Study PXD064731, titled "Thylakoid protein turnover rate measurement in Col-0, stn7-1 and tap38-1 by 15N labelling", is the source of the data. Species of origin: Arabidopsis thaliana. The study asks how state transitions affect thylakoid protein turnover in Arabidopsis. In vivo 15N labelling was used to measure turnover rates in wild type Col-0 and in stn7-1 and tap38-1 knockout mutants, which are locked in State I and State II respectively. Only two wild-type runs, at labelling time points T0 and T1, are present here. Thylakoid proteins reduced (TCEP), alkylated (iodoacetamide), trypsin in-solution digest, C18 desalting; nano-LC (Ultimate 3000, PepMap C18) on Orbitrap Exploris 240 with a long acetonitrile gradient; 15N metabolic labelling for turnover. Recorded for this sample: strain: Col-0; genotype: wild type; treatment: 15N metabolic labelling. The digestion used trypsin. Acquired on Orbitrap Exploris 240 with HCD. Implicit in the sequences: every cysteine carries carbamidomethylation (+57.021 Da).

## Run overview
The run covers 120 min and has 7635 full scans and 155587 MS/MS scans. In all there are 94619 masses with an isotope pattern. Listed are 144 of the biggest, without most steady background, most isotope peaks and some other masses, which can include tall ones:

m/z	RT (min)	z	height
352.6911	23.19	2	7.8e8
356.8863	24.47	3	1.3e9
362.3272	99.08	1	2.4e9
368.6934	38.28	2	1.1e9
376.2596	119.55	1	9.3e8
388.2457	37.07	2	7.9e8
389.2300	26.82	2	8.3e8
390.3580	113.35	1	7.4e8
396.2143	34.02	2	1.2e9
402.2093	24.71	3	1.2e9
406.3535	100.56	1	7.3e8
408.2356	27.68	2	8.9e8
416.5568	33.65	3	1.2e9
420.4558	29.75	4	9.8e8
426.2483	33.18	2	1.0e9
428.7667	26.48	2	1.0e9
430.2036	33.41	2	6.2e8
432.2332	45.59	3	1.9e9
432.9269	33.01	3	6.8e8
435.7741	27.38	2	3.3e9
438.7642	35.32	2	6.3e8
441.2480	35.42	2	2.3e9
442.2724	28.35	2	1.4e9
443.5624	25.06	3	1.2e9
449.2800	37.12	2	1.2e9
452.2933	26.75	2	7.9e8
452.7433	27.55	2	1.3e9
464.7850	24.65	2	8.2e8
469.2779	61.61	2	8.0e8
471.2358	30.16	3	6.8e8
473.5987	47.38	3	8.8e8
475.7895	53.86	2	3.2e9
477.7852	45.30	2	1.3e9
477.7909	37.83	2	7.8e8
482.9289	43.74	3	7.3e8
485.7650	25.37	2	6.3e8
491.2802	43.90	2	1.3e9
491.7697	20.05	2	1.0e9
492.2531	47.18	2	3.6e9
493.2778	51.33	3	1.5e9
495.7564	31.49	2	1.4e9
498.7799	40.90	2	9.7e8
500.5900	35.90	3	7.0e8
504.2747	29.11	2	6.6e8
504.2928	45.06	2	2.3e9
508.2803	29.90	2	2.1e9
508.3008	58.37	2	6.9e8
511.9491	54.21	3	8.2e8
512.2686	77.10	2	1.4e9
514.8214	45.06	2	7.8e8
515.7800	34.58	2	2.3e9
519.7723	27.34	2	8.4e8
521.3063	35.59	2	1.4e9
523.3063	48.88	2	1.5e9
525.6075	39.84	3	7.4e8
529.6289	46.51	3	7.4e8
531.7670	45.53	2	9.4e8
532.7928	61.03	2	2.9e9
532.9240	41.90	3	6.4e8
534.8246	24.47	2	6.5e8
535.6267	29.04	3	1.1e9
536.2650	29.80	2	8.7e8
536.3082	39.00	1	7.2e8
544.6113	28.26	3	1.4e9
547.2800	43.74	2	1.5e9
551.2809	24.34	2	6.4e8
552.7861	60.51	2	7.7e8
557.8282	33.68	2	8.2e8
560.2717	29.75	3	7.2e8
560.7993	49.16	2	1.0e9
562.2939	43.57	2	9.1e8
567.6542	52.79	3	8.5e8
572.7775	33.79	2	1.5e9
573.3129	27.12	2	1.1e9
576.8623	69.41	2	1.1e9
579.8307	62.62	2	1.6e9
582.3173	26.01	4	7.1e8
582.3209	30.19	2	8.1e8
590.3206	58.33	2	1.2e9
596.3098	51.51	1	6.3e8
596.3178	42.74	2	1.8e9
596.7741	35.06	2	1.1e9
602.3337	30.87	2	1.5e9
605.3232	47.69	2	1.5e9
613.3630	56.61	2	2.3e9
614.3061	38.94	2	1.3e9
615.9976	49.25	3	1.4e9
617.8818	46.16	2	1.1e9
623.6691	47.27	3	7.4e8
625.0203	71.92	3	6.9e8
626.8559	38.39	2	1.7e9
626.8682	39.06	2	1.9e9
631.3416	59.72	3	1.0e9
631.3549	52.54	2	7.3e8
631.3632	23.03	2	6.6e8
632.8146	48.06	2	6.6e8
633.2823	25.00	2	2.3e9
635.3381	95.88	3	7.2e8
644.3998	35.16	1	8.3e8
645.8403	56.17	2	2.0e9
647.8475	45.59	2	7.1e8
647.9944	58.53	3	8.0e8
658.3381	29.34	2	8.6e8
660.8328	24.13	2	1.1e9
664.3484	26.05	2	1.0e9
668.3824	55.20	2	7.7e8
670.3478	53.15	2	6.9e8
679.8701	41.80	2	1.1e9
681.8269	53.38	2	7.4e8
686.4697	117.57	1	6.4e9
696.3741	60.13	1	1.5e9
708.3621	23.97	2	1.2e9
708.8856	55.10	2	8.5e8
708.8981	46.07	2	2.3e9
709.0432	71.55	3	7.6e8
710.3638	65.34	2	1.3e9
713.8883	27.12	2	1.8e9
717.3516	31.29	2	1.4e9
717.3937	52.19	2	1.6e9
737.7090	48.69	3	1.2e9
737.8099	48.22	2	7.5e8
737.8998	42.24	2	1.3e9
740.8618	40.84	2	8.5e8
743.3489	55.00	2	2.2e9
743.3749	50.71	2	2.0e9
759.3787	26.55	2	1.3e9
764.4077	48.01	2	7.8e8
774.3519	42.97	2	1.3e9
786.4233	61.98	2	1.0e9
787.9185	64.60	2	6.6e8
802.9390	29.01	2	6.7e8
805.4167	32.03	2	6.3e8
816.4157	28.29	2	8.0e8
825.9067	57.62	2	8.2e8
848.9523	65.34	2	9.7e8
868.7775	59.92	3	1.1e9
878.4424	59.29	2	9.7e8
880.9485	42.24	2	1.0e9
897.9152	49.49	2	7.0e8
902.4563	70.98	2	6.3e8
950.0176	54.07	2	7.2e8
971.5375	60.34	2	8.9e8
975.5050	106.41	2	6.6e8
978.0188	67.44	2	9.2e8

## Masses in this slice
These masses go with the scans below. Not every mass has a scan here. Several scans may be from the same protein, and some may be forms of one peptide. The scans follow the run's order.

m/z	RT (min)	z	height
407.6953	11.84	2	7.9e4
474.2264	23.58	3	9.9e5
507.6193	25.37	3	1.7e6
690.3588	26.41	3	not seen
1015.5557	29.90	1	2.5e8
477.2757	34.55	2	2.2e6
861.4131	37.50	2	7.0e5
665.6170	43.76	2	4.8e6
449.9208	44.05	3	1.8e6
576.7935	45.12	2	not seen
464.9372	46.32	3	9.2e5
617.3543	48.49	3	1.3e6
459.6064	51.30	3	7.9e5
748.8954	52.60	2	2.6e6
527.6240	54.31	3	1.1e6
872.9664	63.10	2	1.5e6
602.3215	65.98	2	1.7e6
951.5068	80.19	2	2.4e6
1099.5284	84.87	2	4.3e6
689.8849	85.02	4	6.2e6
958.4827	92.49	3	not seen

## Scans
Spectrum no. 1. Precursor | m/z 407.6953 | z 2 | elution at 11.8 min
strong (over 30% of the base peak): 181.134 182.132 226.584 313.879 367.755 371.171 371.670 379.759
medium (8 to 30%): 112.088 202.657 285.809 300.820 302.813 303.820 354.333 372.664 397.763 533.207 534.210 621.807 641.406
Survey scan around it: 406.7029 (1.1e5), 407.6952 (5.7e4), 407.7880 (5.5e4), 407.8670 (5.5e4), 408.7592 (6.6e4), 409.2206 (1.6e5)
Peptide: QANGPGDR (prob. 60%)
Annotated peaks:
ion	m/z
imm R-NH3	112.088
b4+	371.171

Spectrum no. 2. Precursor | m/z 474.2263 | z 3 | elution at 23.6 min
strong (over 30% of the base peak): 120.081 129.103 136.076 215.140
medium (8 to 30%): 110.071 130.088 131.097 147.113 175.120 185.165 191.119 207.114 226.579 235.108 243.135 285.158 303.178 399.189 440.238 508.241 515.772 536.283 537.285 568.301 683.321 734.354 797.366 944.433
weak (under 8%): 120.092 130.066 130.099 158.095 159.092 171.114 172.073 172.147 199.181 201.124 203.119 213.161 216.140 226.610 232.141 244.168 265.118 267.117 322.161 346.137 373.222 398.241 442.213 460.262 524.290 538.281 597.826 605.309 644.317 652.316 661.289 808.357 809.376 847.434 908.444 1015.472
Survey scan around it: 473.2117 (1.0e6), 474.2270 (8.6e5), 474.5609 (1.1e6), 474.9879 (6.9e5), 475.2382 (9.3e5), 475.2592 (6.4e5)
Peptide: LEYAFNDQHAGR (prob. 99%)
Annotated peaks:
ion	m/z
imm H	110.071
imm F	120.081
imm Y	136.076
y1-NH3+	158.095
y1+	175.120
int YA-CO	207.114
a2+	215.140
y2+	232.141
int YA	235.108
b2+	243.135
y3+	303.178
y7++	399.189
y4+	440.238
y9++	508.241
y5+	568.301
y6+	683.321
y7+	797.366
y8+	944.433
y9+	1015.472

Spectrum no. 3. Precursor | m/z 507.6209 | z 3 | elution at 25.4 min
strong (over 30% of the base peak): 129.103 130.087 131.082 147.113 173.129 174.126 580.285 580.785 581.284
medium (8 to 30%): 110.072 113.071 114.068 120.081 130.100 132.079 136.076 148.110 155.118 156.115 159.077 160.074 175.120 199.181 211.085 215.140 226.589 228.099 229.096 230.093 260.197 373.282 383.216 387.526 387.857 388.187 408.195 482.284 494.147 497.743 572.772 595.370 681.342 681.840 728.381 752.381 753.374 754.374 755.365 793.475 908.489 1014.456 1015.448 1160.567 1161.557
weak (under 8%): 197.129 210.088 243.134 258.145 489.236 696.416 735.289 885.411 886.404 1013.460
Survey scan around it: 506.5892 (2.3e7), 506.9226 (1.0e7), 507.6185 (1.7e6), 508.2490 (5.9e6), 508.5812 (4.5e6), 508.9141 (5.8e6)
Peptide: KLLEEDPTLVHAR (prob. 90%)
Annotated peaks:
ion	m/z
imm H	110.072
y1+	175.120
y3+	383.216
y4+	482.284
y5+	595.370
y6+	696.416
b6+	728.381
y7+	793.475
y8+	908.489

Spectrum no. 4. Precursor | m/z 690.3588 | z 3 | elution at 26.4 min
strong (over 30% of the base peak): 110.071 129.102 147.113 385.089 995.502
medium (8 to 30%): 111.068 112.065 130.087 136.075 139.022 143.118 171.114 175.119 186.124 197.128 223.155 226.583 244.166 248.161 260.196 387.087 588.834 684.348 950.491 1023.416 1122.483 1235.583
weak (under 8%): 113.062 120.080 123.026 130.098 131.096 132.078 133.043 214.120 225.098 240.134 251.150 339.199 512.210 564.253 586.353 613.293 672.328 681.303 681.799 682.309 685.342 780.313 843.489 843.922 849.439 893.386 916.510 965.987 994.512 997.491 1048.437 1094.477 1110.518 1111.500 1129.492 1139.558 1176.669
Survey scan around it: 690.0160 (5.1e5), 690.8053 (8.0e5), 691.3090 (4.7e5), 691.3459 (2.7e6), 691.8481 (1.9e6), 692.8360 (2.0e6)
Peptide: [Gln->pyro-Glu]-QISNCGHLPHVEKPAAVTK (prob. 90%)
Annotated peaks:
ion	m/z
imm H	110.071
y1-H2O+	129.102
y1-NH3+	130.087
imm C(cam)	133.043
y1+	147.113
a2+	197.128
int PAA	240.134
y2+	248.161
int PAAV	339.199
b10++	564.253
y6+	586.353
y11++	588.834
precursor-H2O+++	684.348
b7+	780.313
y8+	843.489
b8+	893.386
y11+	1176.669

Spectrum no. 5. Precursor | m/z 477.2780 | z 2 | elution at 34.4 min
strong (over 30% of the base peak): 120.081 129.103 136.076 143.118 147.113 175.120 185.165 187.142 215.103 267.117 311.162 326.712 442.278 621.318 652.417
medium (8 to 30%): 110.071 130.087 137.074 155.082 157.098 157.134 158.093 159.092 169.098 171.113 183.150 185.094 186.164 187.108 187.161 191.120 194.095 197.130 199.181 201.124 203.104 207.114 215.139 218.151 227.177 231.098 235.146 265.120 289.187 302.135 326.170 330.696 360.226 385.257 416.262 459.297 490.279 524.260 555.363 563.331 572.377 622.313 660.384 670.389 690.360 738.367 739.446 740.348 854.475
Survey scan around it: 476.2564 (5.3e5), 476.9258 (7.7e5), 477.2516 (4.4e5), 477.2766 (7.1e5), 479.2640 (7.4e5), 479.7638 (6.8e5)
Peptide: VDSPLGPLR (prob. 99%)
Annotated peaks:
ion	m/z
y1-NH3+	158.093
y1+	175.120
a2+	187.108
b2+	215.103
b3+	302.135
y6++	326.712
y3+	385.257
y4+	442.278
y5+	555.363
y6+	652.417
y7+	739.446
y8+	854.475

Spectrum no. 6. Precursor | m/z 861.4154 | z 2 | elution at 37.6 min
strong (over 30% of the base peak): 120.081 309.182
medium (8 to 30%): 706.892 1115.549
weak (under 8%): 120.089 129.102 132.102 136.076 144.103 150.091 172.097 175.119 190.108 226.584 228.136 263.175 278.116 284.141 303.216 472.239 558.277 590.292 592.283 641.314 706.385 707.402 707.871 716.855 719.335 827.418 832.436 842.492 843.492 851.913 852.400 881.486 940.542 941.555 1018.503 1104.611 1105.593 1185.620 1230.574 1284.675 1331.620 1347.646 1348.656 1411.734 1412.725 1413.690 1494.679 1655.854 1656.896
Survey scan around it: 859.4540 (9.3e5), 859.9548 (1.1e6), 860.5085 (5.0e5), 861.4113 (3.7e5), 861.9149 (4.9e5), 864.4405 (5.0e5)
Peptide: INYTDPWIEGDDKR (prob. 90%)
Annotated peaks:
ion	m/z
imm Y	136.076
y1+	175.119
b2+	228.136
y2+	303.216
y9++	558.277
y5+	590.292
y6+	719.335
precursor-H2O++	852.400
y8+	1018.503
y9+	1115.549
y10+	1230.574
y11+	1331.620
y12+	1494.679

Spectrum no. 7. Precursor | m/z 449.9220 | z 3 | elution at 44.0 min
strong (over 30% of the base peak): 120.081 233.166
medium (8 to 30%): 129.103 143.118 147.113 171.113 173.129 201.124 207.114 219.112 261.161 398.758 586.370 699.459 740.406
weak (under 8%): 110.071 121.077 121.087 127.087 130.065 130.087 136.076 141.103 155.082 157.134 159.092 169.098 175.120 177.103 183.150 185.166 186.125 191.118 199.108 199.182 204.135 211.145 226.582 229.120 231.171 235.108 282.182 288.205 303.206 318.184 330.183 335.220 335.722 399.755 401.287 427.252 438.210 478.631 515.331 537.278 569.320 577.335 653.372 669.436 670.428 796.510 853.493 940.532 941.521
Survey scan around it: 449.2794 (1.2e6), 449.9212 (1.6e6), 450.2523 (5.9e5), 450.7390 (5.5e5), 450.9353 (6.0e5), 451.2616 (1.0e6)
Peptide: FLFSLSGGHVVGK (prob. 99%)
Annotated peaks:
ion	m/z
imm H	110.071
imm F	120.081
y1-H2O+	129.103
y1-NH3+	130.087
y1+	147.113
int SL-CO	173.129
y2-H2O+	186.125
int SL	201.124
y2+	204.135
int FS-CO	207.114
a2+	233.166
int FS	235.108
b2+	261.161
y3+	303.206
y9++	427.252
y7+	653.372
y8+	740.406
y9+	853.493
y10+	940.532

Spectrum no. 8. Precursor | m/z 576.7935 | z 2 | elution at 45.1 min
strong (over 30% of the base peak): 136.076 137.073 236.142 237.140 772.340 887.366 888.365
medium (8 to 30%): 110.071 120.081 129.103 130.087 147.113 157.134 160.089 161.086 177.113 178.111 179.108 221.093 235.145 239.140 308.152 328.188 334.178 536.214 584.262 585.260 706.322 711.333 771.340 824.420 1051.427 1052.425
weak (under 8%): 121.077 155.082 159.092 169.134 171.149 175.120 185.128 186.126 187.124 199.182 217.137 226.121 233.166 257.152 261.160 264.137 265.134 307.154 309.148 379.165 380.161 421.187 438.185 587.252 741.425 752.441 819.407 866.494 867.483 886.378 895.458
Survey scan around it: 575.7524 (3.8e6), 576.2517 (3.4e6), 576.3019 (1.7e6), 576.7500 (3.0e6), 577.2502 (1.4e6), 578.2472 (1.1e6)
Peptide: YGLLGLN[Deamidated]GCGK (prob. 90%)
Annotated peaks:
ion	m/z
y1-H2O+	129.103
y1-NH3+	130.087
imm Y	136.076
y1+	147.113
y2-H2O+	186.126
b2+	221.093
b3+	334.178
y4+	421.187
y5+	536.214
y7+	706.322
y8+	819.407

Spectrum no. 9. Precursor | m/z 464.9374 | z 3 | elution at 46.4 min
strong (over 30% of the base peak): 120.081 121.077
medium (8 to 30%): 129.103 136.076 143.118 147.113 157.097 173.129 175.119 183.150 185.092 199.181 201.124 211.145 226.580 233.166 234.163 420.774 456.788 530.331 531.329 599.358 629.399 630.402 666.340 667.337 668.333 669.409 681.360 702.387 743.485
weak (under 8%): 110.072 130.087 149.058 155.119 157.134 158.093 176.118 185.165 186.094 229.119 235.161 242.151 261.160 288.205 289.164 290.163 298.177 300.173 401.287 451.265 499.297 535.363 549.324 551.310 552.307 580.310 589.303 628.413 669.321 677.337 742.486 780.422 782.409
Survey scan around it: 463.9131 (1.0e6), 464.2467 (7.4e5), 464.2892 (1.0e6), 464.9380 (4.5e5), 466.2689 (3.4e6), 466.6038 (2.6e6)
Peptide: KPLM[Oxidation]LITEYLR (prob. 90%)
Annotated peaks:
ion	m/z
imm Y	136.076
y1-NH3+	158.093
y1+	175.119
y2+	288.205
y3+	451.265
b5-CH4SO+	535.363
y4+	580.310
b5+	599.358
y5+	681.360

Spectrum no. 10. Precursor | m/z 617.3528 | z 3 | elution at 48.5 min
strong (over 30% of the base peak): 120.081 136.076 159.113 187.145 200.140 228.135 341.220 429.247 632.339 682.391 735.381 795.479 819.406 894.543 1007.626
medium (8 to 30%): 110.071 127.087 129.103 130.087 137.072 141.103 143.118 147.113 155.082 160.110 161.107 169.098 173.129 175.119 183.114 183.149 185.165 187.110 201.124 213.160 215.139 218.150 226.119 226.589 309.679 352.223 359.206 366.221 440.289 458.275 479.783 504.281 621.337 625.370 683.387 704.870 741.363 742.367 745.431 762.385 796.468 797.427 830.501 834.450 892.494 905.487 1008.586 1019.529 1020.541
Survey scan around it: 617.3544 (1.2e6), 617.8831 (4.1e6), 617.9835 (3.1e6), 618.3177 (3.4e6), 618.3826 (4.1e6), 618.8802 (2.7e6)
Peptide: LRHPNIVQFLGAVTER (prob. 99%)
Annotated peaks:
ion	m/z
imm H	110.071
imm F	120.081
b2-NH3++	127.087
y1+	175.119
b5++	309.679
b6++	366.221
b8++	479.783
y4+	504.281
y6+	632.339
y7+	745.431
b7+	830.501
y8+	892.494
y9+	1020.541
Probably mixed in: NILVIGPVPGQK (2+), giving y1+ 147.113, b2+ 228.135, b3+ 341.220, y4+ 429.247, b4+ 440.289, y6+ 625.370, y7+ 682.391, y8+ 795.479, y9+ 894.543, y10+ 1007.626

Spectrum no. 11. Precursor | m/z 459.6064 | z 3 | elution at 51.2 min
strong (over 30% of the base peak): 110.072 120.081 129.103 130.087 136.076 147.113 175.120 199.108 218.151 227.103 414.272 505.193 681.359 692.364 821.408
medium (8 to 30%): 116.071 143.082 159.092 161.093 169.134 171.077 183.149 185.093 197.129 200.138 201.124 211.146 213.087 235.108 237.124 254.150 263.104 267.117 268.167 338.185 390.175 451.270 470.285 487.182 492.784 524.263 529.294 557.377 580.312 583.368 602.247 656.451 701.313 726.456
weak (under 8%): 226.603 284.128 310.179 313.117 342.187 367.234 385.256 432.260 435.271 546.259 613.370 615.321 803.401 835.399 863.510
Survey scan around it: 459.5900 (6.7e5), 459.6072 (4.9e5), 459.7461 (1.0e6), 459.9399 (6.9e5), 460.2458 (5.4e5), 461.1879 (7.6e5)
Against scan 9, the neutral mass is about 15.99 Da lighter. Recurring here: scan 9's y1+, y3+, y4+ and y5+. Shifted by that mass: that scan's b5+ to 583.368.
Peptide: KPLMLITEYLR (prob. 90%)
Annotated peaks:
ion	m/z
imm Y	136.076
y1+	175.120
y3+	451.270
b4+	470.285
y4+	580.312
b5+	583.368
y5+	681.359

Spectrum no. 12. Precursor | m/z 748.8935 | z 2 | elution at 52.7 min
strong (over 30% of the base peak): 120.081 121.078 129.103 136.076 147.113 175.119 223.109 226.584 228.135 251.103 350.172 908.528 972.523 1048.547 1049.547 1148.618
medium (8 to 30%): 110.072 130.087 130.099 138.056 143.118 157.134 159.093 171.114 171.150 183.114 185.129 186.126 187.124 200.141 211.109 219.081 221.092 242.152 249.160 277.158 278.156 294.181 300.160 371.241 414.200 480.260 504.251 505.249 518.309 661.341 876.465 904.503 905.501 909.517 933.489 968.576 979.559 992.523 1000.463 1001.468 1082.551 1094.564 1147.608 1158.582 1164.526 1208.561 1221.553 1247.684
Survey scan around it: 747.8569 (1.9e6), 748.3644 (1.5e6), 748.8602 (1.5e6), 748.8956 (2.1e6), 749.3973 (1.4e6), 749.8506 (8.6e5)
Peptide: SYVVGSGELSFPVR (prob. 99%)
Annotated peaks:
ion	m/z
imm F	120.081
imm Y	136.076
y1+	175.119
a2+	223.109
b2+	251.103
b3+	350.172
y3+	371.241
y4+	518.309
y10+	1048.547
y11+	1147.608

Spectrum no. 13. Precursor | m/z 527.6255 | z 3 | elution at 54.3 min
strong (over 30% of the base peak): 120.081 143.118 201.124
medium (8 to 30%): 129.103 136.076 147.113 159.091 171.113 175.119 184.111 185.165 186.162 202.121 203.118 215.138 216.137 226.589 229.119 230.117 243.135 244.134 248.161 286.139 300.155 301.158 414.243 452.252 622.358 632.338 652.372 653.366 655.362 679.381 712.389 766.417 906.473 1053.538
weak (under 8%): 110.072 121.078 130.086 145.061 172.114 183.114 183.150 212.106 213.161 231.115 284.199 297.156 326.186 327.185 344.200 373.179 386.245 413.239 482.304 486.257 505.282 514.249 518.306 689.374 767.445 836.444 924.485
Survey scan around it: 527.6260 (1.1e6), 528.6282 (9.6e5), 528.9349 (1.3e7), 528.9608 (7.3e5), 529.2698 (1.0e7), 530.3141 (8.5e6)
Peptide: HPNIVQFLGAVTER (prob. 90%)
Annotated peaks:
ion	m/z
imm H	110.072
imm F	120.081
y1+	175.119
y6+	632.338
b6+	689.374
b7+	836.444

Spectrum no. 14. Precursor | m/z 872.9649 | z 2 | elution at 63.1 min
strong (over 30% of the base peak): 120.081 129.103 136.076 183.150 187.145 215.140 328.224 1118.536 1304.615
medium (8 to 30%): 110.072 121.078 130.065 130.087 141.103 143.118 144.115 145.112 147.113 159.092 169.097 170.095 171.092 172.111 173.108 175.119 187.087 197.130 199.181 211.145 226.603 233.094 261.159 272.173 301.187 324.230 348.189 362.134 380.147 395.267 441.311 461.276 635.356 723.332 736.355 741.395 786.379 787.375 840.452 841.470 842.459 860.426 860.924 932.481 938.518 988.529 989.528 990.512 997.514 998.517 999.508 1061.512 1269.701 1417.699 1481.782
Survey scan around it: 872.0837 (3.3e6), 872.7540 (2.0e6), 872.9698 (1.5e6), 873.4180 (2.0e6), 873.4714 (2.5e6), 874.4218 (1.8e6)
Peptide: TLILWGEDDQIISNK (prob. 99%)
Annotated peaks:
ion	m/z
y1-H2O+	129.103
y1-NH3+	130.087
y1+	147.113
imm W	159.092
a2+	187.145
b2-H2O+	197.130
b2+	215.140
y2+	261.159
b3+	328.224
y3+	348.189
b4+	441.311
y4+	461.276
y8+	932.481
y9+	1061.512
y10+	1118.536
y11+	1304.615
y12+	1417.699

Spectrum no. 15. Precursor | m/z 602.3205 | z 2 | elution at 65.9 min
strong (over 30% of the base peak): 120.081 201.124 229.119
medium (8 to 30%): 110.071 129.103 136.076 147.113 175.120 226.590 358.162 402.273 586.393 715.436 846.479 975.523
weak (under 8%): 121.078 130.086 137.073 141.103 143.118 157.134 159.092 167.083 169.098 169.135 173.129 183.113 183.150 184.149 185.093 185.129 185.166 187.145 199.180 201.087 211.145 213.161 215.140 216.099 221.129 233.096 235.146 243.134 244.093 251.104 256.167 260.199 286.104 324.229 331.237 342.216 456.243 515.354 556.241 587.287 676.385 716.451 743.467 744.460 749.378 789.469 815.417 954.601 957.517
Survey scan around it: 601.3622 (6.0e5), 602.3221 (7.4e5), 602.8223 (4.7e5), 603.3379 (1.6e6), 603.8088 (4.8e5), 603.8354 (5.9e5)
Peptide: DLEMEALAALK (prob. 99%)
Annotated peaks:
ion	m/z
y1-H2O+	129.103
y1-NH3+	130.086
y1+	147.113
int AL-CO	157.134
int AL	185.129
int EA	201.087
a2+	201.124
int LE-CO	215.140
b2+	229.119
int LE	243.134
int ALA	256.167
y2+	260.199
y3+	331.237
b3+	358.162
y4+	402.273
y5+	515.354
y6+	586.393
y7+	715.436
y8+	846.479
y9-H2O+	957.517
y9+	975.523

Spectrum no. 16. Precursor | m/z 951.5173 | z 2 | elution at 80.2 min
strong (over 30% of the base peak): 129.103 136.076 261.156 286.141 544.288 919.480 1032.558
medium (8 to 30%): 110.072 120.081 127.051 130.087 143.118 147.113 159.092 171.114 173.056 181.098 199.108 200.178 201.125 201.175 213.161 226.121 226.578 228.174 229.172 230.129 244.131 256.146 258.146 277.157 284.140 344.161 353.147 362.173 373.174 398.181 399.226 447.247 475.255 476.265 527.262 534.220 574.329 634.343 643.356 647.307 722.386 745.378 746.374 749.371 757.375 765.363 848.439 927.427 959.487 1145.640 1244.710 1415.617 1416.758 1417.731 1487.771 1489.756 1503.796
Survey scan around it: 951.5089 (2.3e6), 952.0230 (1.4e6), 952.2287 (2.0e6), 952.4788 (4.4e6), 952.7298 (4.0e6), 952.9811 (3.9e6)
Peptide: DGLLSGDVILAVDGTELSK (prob. 99%)
Annotated peaks:
ion	m/z
y1-H2O+	129.103
y1-NH3+	130.087
y1+	147.113
b2+	173.056
a3+	258.146
b3+	286.141
int LSGD	373.174
b4+	399.226
y6+	634.343
y7+	749.371
b8+	757.375
y8+	848.439
y9+	919.480
y10+	1032.558
y11+	1145.640
y12+	1244.710
y14+	1416.758
y15+	1503.796

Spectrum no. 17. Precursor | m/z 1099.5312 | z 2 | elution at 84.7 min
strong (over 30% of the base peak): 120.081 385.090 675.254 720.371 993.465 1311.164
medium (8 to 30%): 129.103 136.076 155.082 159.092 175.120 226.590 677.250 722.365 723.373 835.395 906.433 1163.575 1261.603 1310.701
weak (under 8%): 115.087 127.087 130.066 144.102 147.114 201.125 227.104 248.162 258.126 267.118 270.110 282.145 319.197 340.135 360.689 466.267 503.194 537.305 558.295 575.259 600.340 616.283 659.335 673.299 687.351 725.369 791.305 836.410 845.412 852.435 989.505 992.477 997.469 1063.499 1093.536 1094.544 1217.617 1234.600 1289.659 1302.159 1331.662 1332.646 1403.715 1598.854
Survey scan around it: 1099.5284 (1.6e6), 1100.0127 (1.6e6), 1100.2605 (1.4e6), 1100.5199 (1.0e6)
Peptide: no peptide assigned

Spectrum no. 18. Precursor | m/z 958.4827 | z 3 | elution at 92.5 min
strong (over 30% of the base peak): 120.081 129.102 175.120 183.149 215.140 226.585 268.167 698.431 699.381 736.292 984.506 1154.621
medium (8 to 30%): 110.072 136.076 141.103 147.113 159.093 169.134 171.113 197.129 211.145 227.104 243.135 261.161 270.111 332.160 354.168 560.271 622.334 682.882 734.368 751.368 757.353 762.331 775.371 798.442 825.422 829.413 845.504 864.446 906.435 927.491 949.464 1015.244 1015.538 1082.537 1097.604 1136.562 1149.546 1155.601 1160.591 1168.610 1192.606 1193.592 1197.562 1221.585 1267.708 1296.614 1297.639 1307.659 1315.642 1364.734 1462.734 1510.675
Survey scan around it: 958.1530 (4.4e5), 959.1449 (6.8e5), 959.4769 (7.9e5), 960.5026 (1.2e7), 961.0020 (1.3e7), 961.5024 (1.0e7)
Peptide: IESLSVTFHGYDLIVDSMLELNYGR via the M+2 peak (prob. 90%)
Annotated peaks:
ion	m/z
imm H	110.072
imm F	120.081
imm Y	136.076
y1+	175.120
a2+	215.140
b2+	243.135
y5+	622.334
y6+	751.368
y9+	1082.537
y10+	1197.562
y11+	1296.614
b13+	1462.734

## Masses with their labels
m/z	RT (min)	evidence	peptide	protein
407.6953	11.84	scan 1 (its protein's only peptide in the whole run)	QANGPGDR (uncertain)	Probable RuBisCO transcriptional regulator (A0A178U659), if the peptide is right (rests on one peptide)
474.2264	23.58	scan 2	LEYAFNDQHAGR	OEP80
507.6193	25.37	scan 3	KLLEEDPTLVHAR	VIK
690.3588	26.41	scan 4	[Gln->pyro-Glu]-QISNCGHLPHVEKPAAVTK	F16A14.4 (Q9LMH4)
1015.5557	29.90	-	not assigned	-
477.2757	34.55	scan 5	VDSPLGPLR	OEP80
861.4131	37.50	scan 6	INYTDPWIEGDDKR	OEP80
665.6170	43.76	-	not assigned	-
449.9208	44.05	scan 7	FLFSLSGGHVVGK	OEP80
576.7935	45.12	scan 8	YGLLGLN[Deamidated]GCGK	ABCF1
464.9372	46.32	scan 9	KPLM[Oxidation]LITEYLR	VIK
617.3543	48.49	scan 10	LRHPNIVQFLGAVTER	VIK
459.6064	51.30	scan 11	KPLMLITEYLR	VIK
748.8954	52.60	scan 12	SYVVGSGELSFPVR	OEP80
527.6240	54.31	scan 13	HPNIVQFLGAVTER	VIK
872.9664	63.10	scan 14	TLILWGEDDQIISNK	F16A14.4 (Q9LMH4)
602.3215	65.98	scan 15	DLEMEALAALK	OEP80
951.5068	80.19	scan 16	DGLLSGDVILAVDGTELSK	ARASP
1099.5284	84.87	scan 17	not assigned	-
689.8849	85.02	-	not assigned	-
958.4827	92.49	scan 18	IESLSVTFHGYDLIVDSMLELNYGR via the M+2 peak	ABCF1

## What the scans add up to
- Scans 2, 5, 6, 7, 12 and 15: 6 peptides of Outer envelope protein 80, chloroplastic (OEP80, Q9C5J8). These scans cover residues 181-191, 452-465, 606-618, 646-659 and 703-723 of its 732 residues.
- Scans 3, 9, 10, 11 and 13: 4 peptides of Serine/threonine-protein kinase VIK (VIK, Q9XI87). These scans cover residues 55-67 and 215-241 of its 438 residues.
- Scans 4 and 14: 2 peptides of F16A14.4 (Q9LMH4). These scans cover residues 566-580 and 596-614 of its 633 residues.
- Scans 8 and 18: 2 peptides of ABC transporter F family member 1 (ABCF1, Q9FJH6). These scans cover residues 71-95 and 97-107 of its 595 residues.